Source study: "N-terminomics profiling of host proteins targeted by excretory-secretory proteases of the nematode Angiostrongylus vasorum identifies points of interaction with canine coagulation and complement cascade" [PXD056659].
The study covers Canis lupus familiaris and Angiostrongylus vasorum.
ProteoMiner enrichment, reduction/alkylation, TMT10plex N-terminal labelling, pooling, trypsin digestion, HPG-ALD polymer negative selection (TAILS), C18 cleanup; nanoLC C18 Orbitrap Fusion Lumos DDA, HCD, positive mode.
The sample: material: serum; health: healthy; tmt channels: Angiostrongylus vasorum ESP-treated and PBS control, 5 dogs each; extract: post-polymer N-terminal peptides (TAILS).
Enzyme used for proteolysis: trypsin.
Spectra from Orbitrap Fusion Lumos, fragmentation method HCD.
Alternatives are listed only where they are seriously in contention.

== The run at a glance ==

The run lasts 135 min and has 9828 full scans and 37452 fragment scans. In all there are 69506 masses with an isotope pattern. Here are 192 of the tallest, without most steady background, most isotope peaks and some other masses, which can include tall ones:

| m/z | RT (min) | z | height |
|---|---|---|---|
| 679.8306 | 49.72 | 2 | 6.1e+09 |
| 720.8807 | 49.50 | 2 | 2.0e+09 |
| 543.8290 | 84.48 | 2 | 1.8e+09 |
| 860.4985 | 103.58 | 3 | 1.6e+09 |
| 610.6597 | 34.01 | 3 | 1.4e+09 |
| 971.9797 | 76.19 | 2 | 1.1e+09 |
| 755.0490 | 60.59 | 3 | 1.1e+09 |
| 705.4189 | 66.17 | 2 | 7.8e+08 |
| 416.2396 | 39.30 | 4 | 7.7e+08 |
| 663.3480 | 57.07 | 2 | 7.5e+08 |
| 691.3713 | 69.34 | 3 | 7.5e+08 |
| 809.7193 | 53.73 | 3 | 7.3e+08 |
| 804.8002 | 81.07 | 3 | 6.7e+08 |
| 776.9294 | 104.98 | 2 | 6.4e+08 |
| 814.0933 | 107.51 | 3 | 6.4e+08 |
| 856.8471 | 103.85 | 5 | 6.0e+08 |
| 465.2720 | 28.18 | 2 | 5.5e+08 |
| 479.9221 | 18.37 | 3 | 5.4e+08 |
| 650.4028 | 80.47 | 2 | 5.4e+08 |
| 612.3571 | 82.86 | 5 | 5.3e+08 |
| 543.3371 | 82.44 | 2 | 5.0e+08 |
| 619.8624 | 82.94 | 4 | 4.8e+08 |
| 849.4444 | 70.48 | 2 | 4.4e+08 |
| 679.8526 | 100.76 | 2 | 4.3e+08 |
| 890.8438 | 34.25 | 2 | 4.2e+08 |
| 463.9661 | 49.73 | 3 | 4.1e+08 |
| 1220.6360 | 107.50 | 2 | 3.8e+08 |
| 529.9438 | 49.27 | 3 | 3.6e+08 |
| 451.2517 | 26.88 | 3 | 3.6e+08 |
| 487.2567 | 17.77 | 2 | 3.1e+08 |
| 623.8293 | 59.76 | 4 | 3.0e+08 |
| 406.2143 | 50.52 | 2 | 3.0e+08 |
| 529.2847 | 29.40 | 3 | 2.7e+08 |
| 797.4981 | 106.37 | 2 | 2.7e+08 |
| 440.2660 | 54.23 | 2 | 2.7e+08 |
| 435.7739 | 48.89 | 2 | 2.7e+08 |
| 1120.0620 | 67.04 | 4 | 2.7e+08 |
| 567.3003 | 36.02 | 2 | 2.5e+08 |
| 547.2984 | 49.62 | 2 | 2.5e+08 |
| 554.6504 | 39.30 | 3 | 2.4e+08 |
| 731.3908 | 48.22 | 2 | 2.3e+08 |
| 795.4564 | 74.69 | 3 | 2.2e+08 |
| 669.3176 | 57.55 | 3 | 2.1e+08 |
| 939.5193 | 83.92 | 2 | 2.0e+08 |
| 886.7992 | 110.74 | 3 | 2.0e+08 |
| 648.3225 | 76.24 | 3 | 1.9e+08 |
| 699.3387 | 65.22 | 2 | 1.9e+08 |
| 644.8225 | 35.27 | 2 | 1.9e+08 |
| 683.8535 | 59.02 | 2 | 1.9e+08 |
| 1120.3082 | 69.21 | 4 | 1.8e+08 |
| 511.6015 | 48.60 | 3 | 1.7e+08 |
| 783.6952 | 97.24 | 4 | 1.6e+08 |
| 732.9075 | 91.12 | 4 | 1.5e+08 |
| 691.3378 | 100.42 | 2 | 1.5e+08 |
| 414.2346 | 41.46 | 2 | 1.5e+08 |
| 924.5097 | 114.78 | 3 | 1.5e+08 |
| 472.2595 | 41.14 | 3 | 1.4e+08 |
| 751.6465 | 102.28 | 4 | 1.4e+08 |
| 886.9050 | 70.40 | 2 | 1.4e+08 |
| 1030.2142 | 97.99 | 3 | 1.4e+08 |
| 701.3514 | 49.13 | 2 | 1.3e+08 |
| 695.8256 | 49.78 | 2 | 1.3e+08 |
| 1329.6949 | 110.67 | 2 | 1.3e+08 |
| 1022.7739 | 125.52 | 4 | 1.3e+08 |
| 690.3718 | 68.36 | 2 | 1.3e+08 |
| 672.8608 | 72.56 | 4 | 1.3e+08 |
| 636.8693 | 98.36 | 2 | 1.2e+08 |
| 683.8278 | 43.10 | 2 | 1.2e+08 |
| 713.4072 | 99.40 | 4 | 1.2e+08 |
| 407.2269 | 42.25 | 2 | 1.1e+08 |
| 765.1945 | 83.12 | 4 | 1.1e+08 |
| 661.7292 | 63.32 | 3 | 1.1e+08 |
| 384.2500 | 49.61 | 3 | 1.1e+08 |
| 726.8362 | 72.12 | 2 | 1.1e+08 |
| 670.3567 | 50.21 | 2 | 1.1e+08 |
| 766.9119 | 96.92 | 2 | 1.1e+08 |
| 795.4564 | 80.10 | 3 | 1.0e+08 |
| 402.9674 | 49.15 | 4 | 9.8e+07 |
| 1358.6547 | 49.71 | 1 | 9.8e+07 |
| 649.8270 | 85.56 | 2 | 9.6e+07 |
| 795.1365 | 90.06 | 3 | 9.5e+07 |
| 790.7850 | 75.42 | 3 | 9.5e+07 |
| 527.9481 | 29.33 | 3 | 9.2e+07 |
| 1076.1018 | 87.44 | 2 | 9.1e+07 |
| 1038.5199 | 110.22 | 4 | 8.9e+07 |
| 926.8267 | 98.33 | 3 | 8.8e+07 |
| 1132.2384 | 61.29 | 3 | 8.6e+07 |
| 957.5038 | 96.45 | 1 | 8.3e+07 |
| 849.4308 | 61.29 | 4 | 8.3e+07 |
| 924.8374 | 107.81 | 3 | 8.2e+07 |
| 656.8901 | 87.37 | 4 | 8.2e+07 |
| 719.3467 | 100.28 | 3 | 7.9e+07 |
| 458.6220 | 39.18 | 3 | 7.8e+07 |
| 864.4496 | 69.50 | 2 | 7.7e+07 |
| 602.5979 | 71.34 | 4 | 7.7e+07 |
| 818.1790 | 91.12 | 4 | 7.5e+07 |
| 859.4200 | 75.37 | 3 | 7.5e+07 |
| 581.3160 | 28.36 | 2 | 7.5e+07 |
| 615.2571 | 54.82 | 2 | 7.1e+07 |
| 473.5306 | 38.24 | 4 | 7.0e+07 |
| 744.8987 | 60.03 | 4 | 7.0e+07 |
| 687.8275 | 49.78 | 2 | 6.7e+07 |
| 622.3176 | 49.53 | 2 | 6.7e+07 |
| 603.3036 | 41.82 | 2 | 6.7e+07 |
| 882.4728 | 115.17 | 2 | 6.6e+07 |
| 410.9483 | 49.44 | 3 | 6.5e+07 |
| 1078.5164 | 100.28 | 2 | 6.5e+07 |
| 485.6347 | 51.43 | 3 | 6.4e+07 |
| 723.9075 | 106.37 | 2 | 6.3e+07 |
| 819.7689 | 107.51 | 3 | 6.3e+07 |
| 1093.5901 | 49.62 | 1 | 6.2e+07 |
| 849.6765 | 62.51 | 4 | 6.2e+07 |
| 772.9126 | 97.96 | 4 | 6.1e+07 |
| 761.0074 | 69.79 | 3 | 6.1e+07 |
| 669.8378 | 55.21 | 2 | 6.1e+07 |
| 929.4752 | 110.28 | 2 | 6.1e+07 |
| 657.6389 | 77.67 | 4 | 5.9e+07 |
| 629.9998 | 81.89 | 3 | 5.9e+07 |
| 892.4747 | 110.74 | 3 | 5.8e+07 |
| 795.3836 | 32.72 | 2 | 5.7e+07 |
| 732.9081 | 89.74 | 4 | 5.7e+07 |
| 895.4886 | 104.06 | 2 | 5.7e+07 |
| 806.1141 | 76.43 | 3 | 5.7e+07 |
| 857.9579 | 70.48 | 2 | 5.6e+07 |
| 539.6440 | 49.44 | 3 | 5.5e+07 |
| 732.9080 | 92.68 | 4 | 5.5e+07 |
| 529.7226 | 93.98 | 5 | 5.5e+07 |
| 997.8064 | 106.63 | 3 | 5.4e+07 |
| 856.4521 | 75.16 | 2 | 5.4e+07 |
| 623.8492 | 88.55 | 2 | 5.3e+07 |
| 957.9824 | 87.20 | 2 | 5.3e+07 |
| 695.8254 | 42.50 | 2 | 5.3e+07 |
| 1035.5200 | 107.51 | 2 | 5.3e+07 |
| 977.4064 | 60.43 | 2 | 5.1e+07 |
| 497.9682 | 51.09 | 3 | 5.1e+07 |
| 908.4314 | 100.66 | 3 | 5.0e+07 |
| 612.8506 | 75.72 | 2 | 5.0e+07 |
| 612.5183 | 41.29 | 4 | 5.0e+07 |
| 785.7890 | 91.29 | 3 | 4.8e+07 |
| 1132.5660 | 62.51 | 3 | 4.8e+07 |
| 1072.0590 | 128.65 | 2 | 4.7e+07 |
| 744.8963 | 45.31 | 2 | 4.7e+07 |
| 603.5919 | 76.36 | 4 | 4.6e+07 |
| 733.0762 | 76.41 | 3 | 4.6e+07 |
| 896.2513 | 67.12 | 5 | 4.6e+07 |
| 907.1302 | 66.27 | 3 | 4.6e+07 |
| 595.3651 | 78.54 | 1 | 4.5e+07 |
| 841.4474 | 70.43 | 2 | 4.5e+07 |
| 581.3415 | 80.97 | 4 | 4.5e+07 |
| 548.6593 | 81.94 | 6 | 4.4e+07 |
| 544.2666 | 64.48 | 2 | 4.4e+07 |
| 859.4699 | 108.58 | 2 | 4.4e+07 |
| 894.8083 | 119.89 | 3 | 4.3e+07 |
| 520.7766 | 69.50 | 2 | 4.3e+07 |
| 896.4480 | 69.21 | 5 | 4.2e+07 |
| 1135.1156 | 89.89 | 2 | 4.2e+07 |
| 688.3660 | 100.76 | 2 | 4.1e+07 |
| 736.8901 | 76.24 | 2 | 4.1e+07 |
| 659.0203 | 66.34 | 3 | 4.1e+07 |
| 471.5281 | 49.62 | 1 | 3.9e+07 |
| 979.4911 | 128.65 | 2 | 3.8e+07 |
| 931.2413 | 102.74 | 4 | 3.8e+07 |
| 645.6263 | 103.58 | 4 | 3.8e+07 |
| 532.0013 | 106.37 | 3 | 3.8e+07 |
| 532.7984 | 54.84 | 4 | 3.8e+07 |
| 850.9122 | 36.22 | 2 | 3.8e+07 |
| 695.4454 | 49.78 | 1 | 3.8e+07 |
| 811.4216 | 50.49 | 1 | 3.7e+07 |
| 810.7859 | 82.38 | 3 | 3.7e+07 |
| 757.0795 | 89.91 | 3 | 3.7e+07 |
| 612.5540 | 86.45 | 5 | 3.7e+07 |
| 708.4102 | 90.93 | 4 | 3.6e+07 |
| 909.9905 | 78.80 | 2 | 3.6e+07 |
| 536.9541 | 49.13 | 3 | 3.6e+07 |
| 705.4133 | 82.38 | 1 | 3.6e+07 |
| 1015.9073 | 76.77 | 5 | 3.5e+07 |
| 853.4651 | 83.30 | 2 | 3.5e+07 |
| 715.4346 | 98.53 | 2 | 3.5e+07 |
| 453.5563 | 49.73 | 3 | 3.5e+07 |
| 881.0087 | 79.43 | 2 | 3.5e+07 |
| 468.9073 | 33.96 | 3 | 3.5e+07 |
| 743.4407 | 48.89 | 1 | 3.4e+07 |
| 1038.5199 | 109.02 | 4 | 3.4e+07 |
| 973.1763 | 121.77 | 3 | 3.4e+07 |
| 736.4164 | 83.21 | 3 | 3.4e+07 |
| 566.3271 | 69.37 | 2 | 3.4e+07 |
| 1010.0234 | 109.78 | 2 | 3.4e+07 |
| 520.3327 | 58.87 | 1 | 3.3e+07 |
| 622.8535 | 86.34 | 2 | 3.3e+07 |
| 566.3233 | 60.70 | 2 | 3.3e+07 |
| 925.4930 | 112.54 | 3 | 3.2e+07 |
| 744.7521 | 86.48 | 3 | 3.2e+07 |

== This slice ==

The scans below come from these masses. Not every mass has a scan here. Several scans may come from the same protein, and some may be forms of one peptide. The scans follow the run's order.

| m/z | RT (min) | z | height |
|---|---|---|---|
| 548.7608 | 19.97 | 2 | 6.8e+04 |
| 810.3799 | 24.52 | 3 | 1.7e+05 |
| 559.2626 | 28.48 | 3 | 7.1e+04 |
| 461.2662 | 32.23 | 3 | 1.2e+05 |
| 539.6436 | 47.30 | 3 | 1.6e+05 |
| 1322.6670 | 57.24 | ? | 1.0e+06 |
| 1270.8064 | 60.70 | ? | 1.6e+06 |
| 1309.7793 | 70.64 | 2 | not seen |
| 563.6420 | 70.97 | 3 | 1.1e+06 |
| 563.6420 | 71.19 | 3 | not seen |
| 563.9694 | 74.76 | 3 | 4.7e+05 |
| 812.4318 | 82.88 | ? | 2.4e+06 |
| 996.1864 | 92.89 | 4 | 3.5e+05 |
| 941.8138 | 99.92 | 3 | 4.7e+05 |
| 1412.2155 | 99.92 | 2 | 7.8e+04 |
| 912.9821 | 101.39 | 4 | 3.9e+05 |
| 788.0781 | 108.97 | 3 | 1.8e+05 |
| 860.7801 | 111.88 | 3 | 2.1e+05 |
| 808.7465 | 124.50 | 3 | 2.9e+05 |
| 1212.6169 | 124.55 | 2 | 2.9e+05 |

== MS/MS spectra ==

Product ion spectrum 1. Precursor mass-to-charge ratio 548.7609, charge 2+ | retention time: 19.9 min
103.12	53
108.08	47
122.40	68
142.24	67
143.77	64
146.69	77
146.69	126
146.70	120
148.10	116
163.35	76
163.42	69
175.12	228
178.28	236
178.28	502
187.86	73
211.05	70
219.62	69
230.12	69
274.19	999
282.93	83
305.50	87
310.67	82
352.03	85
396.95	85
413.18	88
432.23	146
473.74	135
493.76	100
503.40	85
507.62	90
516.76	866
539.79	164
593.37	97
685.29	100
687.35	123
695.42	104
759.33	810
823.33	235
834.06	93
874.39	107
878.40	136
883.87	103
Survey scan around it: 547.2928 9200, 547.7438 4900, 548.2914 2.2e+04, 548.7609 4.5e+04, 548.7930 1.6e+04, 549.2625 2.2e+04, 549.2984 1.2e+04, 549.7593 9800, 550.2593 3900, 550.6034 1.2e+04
Ions assigned: 175.12 [y1], 274.19 [y2], 432.23 [b2], 516.76 [precursor-64^2], 759.33 [b5-64], 823.33 [b5]
Sequences that fit:
#1 [+229.1629]-SDM[+15.9949]EDVR (95%)

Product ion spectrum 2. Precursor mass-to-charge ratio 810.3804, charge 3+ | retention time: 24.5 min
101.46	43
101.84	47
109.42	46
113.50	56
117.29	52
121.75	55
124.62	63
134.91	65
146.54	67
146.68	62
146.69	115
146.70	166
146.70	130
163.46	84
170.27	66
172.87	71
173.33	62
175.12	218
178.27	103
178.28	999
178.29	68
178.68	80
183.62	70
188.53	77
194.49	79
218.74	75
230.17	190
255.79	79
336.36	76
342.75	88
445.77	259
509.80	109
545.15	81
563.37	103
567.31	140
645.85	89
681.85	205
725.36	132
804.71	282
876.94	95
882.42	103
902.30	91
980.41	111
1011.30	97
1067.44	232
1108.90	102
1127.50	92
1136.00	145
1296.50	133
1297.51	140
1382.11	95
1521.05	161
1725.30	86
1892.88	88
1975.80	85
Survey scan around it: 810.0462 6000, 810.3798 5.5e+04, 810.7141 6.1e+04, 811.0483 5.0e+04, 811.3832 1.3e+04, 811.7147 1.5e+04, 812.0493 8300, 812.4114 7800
Ions assigned: 175.12 [y1], 230.17 [intact tag], 445.77 [b4^2], 509.80 [b5^2], 567.31 [b6^2], 681.85 [b8^2], 725.36 [b9^2], 804.71 [precursor-17^3], 882.42 [b12-17^2], 980.41 [y8], 1067.44 [y9], 1296.50 [y11], 1297.51 [y11+i]
Sequences that fit:
#1 [+229.1629]-STK[+229.1629]DQDNDSTTENC[+57.0215]AER (90%)

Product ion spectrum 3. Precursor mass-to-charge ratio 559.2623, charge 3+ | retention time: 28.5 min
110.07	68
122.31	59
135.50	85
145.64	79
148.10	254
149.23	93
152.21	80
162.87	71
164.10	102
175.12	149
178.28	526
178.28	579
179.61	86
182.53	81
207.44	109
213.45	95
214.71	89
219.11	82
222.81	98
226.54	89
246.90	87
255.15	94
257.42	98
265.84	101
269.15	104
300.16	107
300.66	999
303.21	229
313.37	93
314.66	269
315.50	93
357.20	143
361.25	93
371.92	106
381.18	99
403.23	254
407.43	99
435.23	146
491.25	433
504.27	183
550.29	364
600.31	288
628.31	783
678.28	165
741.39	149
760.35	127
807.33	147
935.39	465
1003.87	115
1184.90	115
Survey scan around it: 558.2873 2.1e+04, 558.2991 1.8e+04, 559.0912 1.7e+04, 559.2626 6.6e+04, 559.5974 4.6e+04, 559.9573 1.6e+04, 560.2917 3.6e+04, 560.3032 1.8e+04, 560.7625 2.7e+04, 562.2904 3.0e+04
Ions assigned: 110.07 [immonium H], 175.12 [y1], 314.66 [b3^2], 403.23 [y2], 435.23 [b5^2], 491.25 [b2], 600.31 [a3], 628.31 [b3], 678.28 [y4], 741.39 [b4], 807.33 [y5], 935.39 [y6]
Sequences that fit:
#1 [+229.1629]-TC[+57.0215]HIQEC[+57.0215]DK[+100.0160]R (90%)

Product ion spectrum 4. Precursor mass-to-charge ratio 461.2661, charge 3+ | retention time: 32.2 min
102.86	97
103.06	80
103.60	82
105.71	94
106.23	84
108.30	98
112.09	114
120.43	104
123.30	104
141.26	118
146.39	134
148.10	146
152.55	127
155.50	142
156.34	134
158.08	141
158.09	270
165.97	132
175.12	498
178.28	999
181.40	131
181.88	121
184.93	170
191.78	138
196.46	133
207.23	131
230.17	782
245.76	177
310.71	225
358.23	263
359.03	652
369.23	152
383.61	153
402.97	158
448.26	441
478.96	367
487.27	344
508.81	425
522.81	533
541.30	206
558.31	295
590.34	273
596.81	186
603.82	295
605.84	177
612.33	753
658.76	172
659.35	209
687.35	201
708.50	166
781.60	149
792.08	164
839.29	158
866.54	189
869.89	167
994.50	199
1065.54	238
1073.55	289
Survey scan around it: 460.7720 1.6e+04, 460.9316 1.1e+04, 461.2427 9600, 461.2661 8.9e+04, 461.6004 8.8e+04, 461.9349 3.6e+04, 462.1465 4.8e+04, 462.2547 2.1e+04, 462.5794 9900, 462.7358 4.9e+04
Ions assigned: 112.09 [immonium R-17], 158.09 [y1-17], 175.12 [y1], 230.17 [intact tag], 358.23 [b2], 448.26 [y5^2], 487.27 [b3], 522.81 [b6^2], 541.30 [y7^2], 558.31 [b4], 659.35 [a5], 687.35 [b5]
Sequences that fit:
#1 [+229.1629]-AGEAEK[+229.1629]YR (99%)

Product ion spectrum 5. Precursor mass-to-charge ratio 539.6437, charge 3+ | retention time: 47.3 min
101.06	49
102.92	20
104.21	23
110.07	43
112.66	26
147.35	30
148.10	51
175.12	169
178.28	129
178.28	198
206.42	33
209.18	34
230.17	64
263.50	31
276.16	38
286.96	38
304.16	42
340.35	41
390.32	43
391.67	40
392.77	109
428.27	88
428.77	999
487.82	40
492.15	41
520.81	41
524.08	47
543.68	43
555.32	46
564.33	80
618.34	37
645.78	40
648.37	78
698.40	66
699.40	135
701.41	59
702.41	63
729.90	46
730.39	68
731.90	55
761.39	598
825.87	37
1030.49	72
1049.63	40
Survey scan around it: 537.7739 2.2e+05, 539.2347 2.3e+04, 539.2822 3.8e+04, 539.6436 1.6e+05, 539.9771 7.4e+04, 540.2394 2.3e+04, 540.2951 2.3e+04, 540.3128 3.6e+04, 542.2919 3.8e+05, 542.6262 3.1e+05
Ions assigned: 175.12 [y1], 230.17 [intact tag], 428.77 [b4^2], 520.81 [b6^2], 555.32 [b7-18^2], 564.33 [b7^2], 648.37 [b9^2], 761.39 [y7], 1030.49 [y10]
Sequences that fit:
#1 [+229.1629]-K[+229.1629]GPDPSSPAFR (99%)

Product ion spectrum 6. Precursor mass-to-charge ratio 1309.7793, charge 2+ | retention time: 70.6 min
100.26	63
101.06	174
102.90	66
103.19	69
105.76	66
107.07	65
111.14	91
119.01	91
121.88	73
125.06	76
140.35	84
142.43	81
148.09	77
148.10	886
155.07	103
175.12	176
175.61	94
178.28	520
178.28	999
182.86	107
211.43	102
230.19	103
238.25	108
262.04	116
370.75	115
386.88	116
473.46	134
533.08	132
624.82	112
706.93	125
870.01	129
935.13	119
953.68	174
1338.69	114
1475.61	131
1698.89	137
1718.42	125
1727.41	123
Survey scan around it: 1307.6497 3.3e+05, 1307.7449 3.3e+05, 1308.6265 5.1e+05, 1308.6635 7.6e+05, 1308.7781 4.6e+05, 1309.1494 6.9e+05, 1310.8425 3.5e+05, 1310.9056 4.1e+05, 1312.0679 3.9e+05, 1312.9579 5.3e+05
Ions assigned: -
Sequences that fit: none found

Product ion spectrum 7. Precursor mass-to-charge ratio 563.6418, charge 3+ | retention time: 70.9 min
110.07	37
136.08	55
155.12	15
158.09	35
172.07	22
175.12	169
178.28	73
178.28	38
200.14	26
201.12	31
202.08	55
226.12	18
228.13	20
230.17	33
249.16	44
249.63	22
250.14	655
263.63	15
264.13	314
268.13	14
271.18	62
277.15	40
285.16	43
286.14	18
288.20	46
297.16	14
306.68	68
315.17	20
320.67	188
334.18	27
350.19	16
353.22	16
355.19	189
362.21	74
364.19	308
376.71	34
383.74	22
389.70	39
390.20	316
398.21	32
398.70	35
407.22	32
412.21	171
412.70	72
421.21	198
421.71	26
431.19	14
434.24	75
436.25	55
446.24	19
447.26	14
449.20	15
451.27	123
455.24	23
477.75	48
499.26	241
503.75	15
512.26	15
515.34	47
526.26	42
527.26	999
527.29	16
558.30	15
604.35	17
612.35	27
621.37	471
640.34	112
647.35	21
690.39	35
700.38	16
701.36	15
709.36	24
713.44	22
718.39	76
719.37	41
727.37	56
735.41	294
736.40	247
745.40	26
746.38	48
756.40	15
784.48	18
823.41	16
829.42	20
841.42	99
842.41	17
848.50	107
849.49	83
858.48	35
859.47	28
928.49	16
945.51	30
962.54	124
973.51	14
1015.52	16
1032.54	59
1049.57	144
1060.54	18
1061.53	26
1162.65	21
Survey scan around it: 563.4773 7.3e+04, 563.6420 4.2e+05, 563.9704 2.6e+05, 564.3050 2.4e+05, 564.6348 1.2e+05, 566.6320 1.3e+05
Ions assigned: 110.07 [immonium H], 136.08 [immonium Y], 158.09 [y1-17], 172.07 [int(NG)], 175.12 [y1], 200.14 [int(NL-28)], 201.12 [int(LS)], 202.08 [int(SN)], 228.13 [int(NL)], 230.17 [intact tag], 249.16 [int(LY-28)], 264.13 [b2^2], 271.18 [y2-17], 277.15 [int(LY)], 285.16 [int(LNG)], 288.20 [y2], 297.16 [int(LSN-18)], 315.17 [int(LSN)], 320.67 [b3^2], 334.18 [int(GLY)], 355.19 [b4-18^2], 362.21 [a1], 364.19 [b4^2], 390.20 [b1], 412.21 [b5-18^2], 412.70 [b5-17^2], 421.21 [b5^2], 434.24 [y3-17], 447.26 [int(GLYL)], 451.27 [y3], 477.75 [b6^2], 499.26 [a2], 526.26 [b7-17^2], 527.26 [b2], 604.35 [y5-17], 612.35 [a3], 621.37 [y5], 640.34 [b3], 701.36 [b10^2], 709.36 [b4-18], 718.39 [y6-17], 727.37 [b4], 735.41 [y6], 823.41 [b5-18], 841.42 [b5], 848.50 [y7], 945.51 [y8-17], 962.54 [y8], 1032.54 [y9-17], 1049.57 [y9], 1162.65 [y10]
Sequences that fit:
#1 [+229.1629]-C[+57.0215]HLSNLNGLYLR (99%)

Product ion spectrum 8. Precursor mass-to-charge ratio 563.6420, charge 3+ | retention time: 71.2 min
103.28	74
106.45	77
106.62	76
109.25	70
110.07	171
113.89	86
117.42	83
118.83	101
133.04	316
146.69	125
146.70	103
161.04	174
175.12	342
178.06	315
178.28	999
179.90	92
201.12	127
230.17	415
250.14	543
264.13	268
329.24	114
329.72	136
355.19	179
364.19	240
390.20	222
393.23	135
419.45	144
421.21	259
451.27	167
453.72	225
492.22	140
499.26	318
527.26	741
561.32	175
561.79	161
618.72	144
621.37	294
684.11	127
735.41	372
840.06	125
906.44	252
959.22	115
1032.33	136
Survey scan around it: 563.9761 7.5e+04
Same precursor as scan 7 and at about the same time. Recurring here: scan 7's b2, b2^2, b4^2, b5^2, y1, y3, y5 and y6.
Ions assigned: 110.07 [immonium H], 133.04 [immonium C(cam)], 175.12 [y1], 230.17 [intact tag], 264.13 [b2^2], 355.19 [b4-18^2], 364.19 [b4^2], 390.20 [b1], 421.21 [b5^2], 451.27 [y3], 499.26 [a2], 527.26 [b2], 621.37 [y5], 735.41 [y6]
Sequences that fit:
#1 [+229.1629]-C[+57.0215]HLSNLNGLYLR (99%)

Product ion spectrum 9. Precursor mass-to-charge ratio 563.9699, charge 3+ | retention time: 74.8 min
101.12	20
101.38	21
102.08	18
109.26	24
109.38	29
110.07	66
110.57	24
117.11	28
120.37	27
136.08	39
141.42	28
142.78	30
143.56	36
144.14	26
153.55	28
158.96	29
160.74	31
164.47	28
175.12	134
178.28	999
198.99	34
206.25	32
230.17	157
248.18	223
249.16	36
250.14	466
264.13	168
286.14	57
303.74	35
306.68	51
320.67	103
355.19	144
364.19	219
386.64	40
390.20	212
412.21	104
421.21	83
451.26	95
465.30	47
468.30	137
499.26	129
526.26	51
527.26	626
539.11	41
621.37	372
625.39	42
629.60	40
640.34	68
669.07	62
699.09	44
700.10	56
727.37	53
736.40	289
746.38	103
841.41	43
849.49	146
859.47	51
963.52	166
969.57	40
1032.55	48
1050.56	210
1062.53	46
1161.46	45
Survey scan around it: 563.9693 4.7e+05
Relative to scan 8, this peptide measures about 0.98 Da heavier. The peaks in common include scan 8's b1, b2, b2^2, b4^2, b5^2, y1, y3 and y5. Moved by the same mass: that scan's y6 to 736.40.
Ions assigned: 110.07 [immonium H], 136.08 [immonium Y], 175.12 [y1], 230.17 [intact tag], 264.13 [b2^2], 286.14 [int(LN[+0.9840]G)], 320.67 [b3^2], 355.19 [b4-18^2], 364.19 [b4^2], 390.20 [b1], 412.21 [b5-18^2], 421.21 [b5^2], 451.26 [y3], 499.26 [a2], 526.26 [b7-18^2], 527.26 [b2], 621.37 [y5], 640.34 [b3], 727.37 [b4], 736.40 [y6], 841.41 [b5], 963.52 [y8], 1032.55 [y9-18], 1050.56 [y9]
Sequences that fit:
#1 [+229.1629]-C[+57.0215]HLSNLN[+0.9840]GLYLR (99%)

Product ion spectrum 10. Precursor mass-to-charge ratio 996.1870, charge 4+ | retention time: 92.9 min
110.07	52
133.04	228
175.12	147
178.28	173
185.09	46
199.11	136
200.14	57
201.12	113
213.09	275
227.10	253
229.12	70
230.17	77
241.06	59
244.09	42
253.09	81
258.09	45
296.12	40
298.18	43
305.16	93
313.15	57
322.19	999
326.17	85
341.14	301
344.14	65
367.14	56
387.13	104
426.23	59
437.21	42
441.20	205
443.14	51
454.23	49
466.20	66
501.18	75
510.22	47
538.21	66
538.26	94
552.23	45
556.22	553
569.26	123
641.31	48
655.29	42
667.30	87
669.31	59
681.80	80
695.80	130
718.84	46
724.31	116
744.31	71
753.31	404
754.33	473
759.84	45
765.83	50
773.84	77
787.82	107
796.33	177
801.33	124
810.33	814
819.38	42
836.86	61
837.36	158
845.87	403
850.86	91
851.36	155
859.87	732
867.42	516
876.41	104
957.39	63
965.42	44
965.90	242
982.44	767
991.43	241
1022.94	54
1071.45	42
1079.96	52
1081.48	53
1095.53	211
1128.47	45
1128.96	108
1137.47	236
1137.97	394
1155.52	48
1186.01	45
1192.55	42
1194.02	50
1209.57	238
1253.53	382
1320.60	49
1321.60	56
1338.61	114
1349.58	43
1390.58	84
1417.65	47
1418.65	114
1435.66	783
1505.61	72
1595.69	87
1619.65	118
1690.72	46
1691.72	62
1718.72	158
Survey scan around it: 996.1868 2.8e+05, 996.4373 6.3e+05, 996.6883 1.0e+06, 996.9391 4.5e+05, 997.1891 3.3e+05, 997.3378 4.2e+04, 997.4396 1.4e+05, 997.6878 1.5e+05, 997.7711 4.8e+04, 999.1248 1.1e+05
Ions assigned: 110.07 [immonium H], 133.04 [immonium C(cam)], 175.12 [y1], 185.09 [int(PD-28)], 199.11 [int(PE-28)], 201.12 [int(IS)], 213.09 [int(PD)], 227.10 [int(PE)], 229.12 [int(DI)], 230.17 [intact tag], 244.09 [b3], 253.09 [int(DH)], 258.09 [int(C[+57.0215]P)], 305.16 [y2-17], 322.19 [y2], 326.17 [int(PDI)], 341.14 [int(PEN)], 344.14 [int(DID)], 367.14 [int(HDN)], 387.13 [int(C[+57.0215]PE)], 437.21 [y3], 441.20 [int(PDID)], 454.23 [int(PENI)], 466.20 [int(HDNV)], 501.18 [int(C[+57.0215]PEN)], 538.26 [y4], 556.22 [int(PDIDD)], 569.26 [int(PENID)], 667.30 [y5], 669.31 [int(PDIDDI)], 695.80 [b10^2], 744.31 [b11-18^2], 753.31 [b11^2], 754.33 [y6], 801.33 [b12-18^2], 810.33 [b12^2], 850.86 [b13-18^2], 851.36 [b13-17^2], 859.87 [b13^2], 867.42 [y7], 876.41 [b6], 957.39 [b15-17^2], 965.42 [y8-17], 965.90 [b15^2], 982.44 [y8], 991.43 [b7], 1071.45 [b17-17^2], 1079.96 [b17^2], 1095.53 [y9], 1128.47 [b18-18^2], 1128.96 [b18-17^2], 1137.47 [b18^2], 1137.97 [b18^2+i], 1192.55 [y10-17], 1194.02 [b19^2], 1209.57 [y10], 1253.53 [b9], 1320.60 [y11-18], 1321.60 [y11-17], 1338.61 [y11], 1390.58 [b10], 1417.65 [y12-18], 1418.65 [y12-17], 1435.66 [y12], 1505.61 [b11], 1595.69 [y13], 1619.65 [b12], 1690.72 [a13], 1691.72 [a13+i], 1718.72 [b13]
Sequences that fit:
#1 GDAC[+57.0215]K[+229.1629]DDFDHDNVPDIDDIC[+57.0215]PENIDISETDFR (99%)

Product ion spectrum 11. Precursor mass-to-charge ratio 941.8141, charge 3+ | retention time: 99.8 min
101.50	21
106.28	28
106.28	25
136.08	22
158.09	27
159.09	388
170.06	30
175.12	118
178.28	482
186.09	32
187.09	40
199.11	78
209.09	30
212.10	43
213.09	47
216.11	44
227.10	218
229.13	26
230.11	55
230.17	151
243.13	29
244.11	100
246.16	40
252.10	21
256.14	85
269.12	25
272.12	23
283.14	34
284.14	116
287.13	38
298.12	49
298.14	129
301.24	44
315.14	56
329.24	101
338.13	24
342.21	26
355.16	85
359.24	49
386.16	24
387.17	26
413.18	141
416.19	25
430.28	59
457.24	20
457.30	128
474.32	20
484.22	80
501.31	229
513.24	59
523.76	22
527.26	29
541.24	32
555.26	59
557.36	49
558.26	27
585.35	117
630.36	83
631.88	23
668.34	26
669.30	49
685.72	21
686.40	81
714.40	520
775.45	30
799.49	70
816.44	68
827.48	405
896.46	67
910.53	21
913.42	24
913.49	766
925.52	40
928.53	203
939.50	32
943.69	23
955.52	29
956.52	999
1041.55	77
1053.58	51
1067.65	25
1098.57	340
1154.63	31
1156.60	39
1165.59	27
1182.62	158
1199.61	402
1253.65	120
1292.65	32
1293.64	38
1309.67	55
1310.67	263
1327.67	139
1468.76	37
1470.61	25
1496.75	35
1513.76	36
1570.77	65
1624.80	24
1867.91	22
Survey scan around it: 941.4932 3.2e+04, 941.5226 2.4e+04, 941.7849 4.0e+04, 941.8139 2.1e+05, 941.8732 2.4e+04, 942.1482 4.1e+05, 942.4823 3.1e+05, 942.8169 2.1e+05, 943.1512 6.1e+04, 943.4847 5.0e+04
Ions assigned: 158.09 [y1-17], 159.09 [immonium W], 175.12 [y1], 186.09 [int(GQ)], 199.11 [int(EP-28)], 209.09 [int(EP-18)], 212.10 [int(QT-18)], 216.11 [int(GW-28)], 227.10 [int(EP)], 229.13 [y2-17], 230.11 [int(QT)], 230.17 [intact tag], 243.13 [int(EL)], 244.11 [int(GW)], 246.16 [y2], 256.14 [int(PW-28)], 269.12 [int(QTG-18)], 272.12 [int(EAA)], 283.14 [int(GQP)], 284.14 [int(PW)], 287.13 [int(QTG)], 298.14 [int(PEA)], 301.24 [a1], 315.14 [int(WQ)], 329.24 [b1], 342.21 [y3-17], 355.16 [int(PEAG)], 359.24 [y3], 386.16 [int(QQE)], 387.17 [int(WEA)], 413.18 [int(PWE)], 416.19 [int(WQT)], 430.28 [y4], 457.24 [y8^2], 457.30 [b2], 484.22 [int(PWEA)], 501.31 [y5], 541.24 [int(QPWE)], 555.26 [int(PWEAA)], 557.36 [a3], 585.35 [b3], 630.36 [y6], 668.34 [int(PWEAAL)], 669.30 [int(PEAGWQ)], 686.40 [a4], 714.40 [b4], 799.49 [a5], 816.44 [y7], 827.48 [b5], 896.46 [y8-17], 913.49 [y8], 928.53 [a6], 939.50 [b6-17], 956.52 [b6], 1041.55 [y9], 1053.58 [b7], 1098.57 [y10], 1154.63 [a8], 1165.59 [b8-17], 1182.62 [b8], 1199.61 [y11], 1253.65 [b9], 1309.67 [y12-18], 1310.67 [b10], 1327.67 [y12], 1468.76 [a11], 1496.75 [b11], 1513.76 [y13], 1570.77 [y14], 1867.91 [y17]
Sequences that fit:
#1 [+229.1629]-VQQELEPEAGWQTGQPWEAALAR (99%)

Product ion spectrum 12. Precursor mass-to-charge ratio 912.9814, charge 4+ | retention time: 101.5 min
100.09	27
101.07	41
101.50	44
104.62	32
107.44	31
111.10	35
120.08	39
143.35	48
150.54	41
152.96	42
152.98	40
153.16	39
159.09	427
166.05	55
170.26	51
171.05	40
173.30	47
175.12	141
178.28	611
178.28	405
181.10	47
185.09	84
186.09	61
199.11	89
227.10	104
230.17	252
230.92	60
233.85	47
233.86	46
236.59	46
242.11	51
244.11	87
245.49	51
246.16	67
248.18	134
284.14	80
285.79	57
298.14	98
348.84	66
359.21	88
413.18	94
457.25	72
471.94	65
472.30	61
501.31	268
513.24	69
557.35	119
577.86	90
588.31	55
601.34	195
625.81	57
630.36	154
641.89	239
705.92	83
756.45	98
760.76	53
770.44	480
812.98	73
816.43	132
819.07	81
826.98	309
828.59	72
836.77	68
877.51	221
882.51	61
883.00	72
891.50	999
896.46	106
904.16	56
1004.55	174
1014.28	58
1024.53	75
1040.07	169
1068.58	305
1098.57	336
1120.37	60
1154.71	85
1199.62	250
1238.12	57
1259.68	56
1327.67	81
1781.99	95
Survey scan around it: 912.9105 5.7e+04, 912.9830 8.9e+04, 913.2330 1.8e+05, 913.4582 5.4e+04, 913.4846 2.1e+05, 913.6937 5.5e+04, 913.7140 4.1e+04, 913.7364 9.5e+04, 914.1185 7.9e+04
Compared with scan 11, the neutral mass is about 825.48 Da heavier. The peaks in common include scan 11's y2, y5, y6, y7, y8^2, y10, y11 and y12. Moved by the same mass: scan 11's b1 to 1154.71 (b6 here), b6 to 1781.99 (b11 here).
Ions assigned: 101.07 [immonium Q], 159.09 [immonium W], 175.12 [y1], 186.09 [int(GQ)], 199.11 [int(EP-28)], 227.10 [int(EP)], 230.17 [intact tag], 244.11 [int(GW)], 246.16 [y2], 284.14 [int(PW)], 298.14 [int(PEA)], 359.21 [b1], 413.18 [int(PWE)], 457.25 [y8^2], 472.30 [b2], 501.31 [y5], 577.86 [b6^2], 601.34 [b3], 630.36 [y6], 641.89 [b7^2], 705.92 [b8^2], 770.44 [b9^2], 816.43 [y7], 826.98 [b10^2], 891.50 [b11^2], 896.46 [y8-17], 1004.55 [b13^2], 1024.53 [y9-17], 1040.07 [b14^2], 1068.58 [b15^2], 1098.57 [y10], 1154.71 [b6], 1199.62 [y11], 1327.67 [y12], 1781.99 [b11]
Sequences that fit:
#1 [+229.1629]-ELEPK[+229.1629]VQQELEPEAGWQTGQPWEAALAR (99%)

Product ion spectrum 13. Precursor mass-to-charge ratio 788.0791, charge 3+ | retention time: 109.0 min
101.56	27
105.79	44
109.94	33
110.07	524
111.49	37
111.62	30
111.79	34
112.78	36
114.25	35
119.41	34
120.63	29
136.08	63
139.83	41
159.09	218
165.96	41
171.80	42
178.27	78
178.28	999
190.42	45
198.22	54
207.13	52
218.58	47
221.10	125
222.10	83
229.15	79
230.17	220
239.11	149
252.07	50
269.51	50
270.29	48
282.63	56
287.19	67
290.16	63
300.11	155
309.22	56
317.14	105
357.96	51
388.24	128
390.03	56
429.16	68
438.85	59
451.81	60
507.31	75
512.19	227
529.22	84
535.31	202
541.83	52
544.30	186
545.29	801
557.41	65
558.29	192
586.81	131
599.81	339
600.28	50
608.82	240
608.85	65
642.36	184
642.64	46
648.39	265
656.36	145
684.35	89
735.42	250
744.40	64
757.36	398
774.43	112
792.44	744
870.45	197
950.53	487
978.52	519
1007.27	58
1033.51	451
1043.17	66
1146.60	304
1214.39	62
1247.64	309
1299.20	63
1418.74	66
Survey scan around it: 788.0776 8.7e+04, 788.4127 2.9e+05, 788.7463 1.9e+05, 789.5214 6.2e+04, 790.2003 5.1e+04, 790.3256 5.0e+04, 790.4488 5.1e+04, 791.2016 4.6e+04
Ions assigned: 110.07 [immonium H], 136.08 [immonium Y], 159.09 [immonium W], 221.10 [int(HT-18)], 229.15 [y2], 230.17 [intact tag], 239.11 [int(HT)], 287.19 [b1], 317.14 [int(C[+57.0215]R)], 388.24 [b2], 507.31 [a3], 529.22 [int(PDC[+57.0215]R)], 535.31 [b3], 545.29 [y4], 558.29 [b8^2], 599.81 [b9-18^2], 608.82 [b9^2], 648.39 [b4], 656.36 [b10-18^2], 684.35 [y11-17^2], 735.42 [b5], 757.36 [y6], 774.43 [b6-18], 792.44 [b6], 870.45 [y7], 950.53 [a7], 978.52 [b7], 1033.51 [y8], 1146.60 [y9], 1247.64 [y10]
Sequences that fit:
#1 [+229.1629]-GTFLSGWHTIYLPDC[+57.0215]RPL (99%)

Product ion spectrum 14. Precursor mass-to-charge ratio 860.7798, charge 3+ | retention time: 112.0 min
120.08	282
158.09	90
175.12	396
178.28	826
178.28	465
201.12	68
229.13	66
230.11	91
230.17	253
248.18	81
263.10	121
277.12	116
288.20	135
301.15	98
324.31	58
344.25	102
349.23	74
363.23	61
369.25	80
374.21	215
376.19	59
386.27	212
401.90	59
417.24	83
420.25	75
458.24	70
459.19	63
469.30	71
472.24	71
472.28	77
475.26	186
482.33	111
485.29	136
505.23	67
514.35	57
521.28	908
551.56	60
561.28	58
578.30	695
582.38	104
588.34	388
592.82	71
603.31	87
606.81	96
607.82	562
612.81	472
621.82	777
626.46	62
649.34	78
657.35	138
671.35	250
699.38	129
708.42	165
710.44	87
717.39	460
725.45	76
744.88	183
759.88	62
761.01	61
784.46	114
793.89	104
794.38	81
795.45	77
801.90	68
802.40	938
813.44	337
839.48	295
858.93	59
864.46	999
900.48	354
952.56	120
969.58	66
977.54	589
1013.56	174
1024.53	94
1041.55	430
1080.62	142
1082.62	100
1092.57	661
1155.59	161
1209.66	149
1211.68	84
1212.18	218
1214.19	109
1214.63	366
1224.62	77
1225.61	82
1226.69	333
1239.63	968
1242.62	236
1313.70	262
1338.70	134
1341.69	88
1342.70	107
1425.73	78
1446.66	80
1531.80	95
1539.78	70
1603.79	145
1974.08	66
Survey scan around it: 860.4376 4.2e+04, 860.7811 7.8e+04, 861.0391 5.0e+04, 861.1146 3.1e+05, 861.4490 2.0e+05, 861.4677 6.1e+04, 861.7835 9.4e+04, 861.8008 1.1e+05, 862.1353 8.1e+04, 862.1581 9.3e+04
Ions assigned: 120.08 [immonium F], 158.09 [y1-17], 175.12 [y1], 229.13 [y2-17], 230.11 [int(TGA)], 230.17 [intact tag], 263.10 [int(FD)], 277.12 [int(FE)], 301.15 [int(NSV)], 363.23 [b4^2], 374.21 [y4], 376.19 [int(FDI)], 386.27 [b1], 458.24 [y5-17], 475.26 [y5], 482.33 [b2-17], 505.23 [int(DIFE)], 521.28 [b8^2], 578.30 [b9^2], 588.34 [y6], 612.81 [b10-18^2], 621.82 [b10^2], 671.35 [b11^2], 699.38 [y7-18], 708.42 [b4-17], 717.39 [y7], 725.45 [b4], 744.88 [b12^2], 793.89 [b13-17^2], 795.45 [b5-17], 802.40 [b13^2], 858.93 [b14^2], 864.46 [y8], 977.54 [y9], 1013.56 [a8], 1024.53 [b8-17], 1041.55 [b8], 1092.57 [y10], 1155.59 [b9], 1214.63 [a10], 1224.62 [b10-18], 1225.61 [b10-17], 1239.63 [y11], 1242.62 [b10], 1313.70 [a11], 1338.70 [y12], 1341.69 [b11], 1342.70 [b11+i], 1425.73 [y13], 1539.78 [y14], 1603.79 [b13]
Sequences that fit:
#1 [+229.1629]-RLPESGGDNSVFDIFELTGAAR (99%)

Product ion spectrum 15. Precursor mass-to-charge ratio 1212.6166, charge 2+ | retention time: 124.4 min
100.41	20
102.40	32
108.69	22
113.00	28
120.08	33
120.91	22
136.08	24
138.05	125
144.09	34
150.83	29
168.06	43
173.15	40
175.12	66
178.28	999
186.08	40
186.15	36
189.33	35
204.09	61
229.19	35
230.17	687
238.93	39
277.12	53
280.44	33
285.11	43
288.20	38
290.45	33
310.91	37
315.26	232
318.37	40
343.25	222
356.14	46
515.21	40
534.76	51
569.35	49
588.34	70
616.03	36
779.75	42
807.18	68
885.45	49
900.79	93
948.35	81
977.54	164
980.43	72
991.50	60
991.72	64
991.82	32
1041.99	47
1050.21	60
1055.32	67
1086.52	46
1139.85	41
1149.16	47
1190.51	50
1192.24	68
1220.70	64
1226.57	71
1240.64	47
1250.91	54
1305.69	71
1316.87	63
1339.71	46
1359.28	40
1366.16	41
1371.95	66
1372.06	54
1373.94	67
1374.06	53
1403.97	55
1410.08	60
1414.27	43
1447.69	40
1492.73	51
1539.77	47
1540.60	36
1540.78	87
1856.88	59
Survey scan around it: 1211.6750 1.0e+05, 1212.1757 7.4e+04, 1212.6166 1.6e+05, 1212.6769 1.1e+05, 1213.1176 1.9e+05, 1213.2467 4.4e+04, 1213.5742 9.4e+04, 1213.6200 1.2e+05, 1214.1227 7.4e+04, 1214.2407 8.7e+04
Relative to scan 14, the neutral mass is about 156.10 Da lighter. Recurring here: scan 14's y1, y6, y9 and y14. Moved by the same mass: that scan's b4 to 569.35 (b3 here), b8 to 885.45 (b7 here), b10 to 1086.52 (b9 here), b13 to 1447.69 (b12 here).
Ions assigned: 120.08 [immonium F], 175.12 [y1], 230.17 [intact tag], 315.26 [a1], 343.25 [b1], 569.35 [b3], 588.34 [y6], 885.45 [b7], 977.54 [y9], 1086.52 [b9], 1447.69 [b12], 1539.77 [y14], 1540.78 [y14+i]
Sequences that fit:
#1 [+229.1629]-LPESGGDNSVFDIFELTGAAR (90%)

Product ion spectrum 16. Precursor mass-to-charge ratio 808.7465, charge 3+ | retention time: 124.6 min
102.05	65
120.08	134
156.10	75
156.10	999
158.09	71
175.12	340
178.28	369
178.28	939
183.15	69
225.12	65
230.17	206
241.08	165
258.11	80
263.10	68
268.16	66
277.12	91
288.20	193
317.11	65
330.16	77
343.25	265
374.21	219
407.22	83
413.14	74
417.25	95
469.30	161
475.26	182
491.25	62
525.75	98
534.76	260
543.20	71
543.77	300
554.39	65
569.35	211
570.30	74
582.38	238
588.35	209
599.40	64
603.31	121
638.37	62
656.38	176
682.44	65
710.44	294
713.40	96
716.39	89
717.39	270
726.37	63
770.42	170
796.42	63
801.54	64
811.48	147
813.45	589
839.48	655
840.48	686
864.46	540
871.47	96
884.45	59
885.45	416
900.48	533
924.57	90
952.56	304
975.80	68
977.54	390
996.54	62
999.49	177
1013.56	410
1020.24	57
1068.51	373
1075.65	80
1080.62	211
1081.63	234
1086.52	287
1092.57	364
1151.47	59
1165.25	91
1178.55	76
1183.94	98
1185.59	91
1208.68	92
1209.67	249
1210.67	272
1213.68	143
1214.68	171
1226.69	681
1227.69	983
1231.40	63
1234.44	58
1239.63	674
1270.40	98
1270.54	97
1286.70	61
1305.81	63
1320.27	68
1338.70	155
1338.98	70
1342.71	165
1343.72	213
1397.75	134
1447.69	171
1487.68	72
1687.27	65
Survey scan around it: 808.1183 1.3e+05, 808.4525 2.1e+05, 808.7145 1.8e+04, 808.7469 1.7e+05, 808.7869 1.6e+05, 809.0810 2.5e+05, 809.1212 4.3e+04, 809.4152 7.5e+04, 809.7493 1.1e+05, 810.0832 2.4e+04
Same neutral mass as scan 15, in a different charge state and at about the same time. Shared peaks include scan 15's b1, b3, b7, b9, b12, y1, y6 and y9.
Ions assigned: 102.05 [immonium E], 120.08 [immonium F], 158.09 [y1-17], 175.12 [y1], 230.17 [intact tag], 317.11 [int(DNS)], 343.25 [b1], 374.21 [y4], 475.26 [y5], 491.25 [int(FELT)], 543.20 [int(PESGGD)], 569.35 [b3], 588.35 [y6], 638.37 [b4-18], 656.38 [b4], 713.40 [b5], 717.39 [y7], 770.42 [b6], 864.46 [y8], 885.45 [b7], 977.54 [y9], 999.49 [b8], 1068.51 [b9-18], 1086.52 [b9], 1092.57 [y10], 1185.59 [b10], 1239.63 [y11], 1338.70 [y12], 1447.69 [b12]
Sequences that fit:
#1 [+229.1629]-LPESGGDNSVFDIFELTGAAR (99%)

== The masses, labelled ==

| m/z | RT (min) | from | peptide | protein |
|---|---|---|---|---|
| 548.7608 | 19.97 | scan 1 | [+229.1629]-SDM[+15.9949]EDVR | APOE |
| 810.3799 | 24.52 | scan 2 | [+229.1629]-STK[+229.1629]DQDNDSTTENC[+57.0215]AER | FCN2 |
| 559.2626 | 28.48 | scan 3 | [+229.1629]-TC[+57.0215]HIQEC[+57.0215]DK[+100.0160]R | THBS1 |
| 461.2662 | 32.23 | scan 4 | [+229.1629]-AGEAEK[+229.1629]YR | FCN2 |
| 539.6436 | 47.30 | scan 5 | [+229.1629]-K[+229.1629]GPDPSSPAFR | THBS1 |
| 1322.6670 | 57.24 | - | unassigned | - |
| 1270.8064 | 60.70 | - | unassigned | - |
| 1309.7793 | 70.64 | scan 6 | unassigned | - |
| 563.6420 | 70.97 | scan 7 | [+229.1629]-C[+57.0215]HLSNLNGLYLR | FCN2 |
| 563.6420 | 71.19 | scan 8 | [+229.1629]-C[+57.0215]HLSNLNGLYLR | FCN2 |
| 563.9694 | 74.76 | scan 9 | [+229.1629]-C[+57.0215]HLSNLN[+0.9840]GLYLR | FCN2 |
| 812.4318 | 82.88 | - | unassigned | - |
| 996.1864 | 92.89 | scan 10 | GDAC[+57.0215]K[+229.1629]DDFDHDNVPDIDDIC[+57.0215]PENIDISETDFR | THBS1 |
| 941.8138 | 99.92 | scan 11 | [+229.1629]-VQQELEPEAGWQTGQPWEAALAR | APOE |
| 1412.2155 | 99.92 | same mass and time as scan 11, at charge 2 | [+229.1629]-VQQELEPEAGWQTGQPWEAALAR | APOE |
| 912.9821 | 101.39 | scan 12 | [+229.1629]-ELEPK[+229.1629]VQQELEPEAGWQTGQPWEAALAR | APOE |
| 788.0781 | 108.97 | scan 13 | [+229.1629]-GTFLSGWHTIYLPDC[+57.0215]RPL | FCN2 |
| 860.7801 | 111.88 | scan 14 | [+229.1629]-RLPESGGDNSVFDIFELTGAAR | THBS1 |
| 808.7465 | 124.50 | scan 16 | [+229.1629]-LPESGGDNSVFDIFELTGAAR | THBS1 |
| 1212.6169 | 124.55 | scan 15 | [+229.1629]-LPESGGDNSVFDIFELTGAAR | THBS1 |

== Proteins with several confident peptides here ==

- Scans 1, 11 and 12: 3 peptides of Apolipoprotein E (APOE, P18649, Canis lupus). These scans cover residues 29-56 and 130-136 of its 323 residues.
- Scans 2, 4, 7, 8, 9 and 13: 4 peptides of Ficolin 2 (FCN2, A0A8C0PRX5, Canis lupus). These scans cover residues 121-138, 222-229, 253-269 and 279-290 of its 322 residues.
- Scans 3, 5, 10, 14, 15 and 16: 5 peptides of Thrombospondin-1 (THBS1, A0A8I3PPU8, Canis lupus). These scans cover residues 308-329, 338-348, 710-719 and 1215-1246 of its 1458 residues.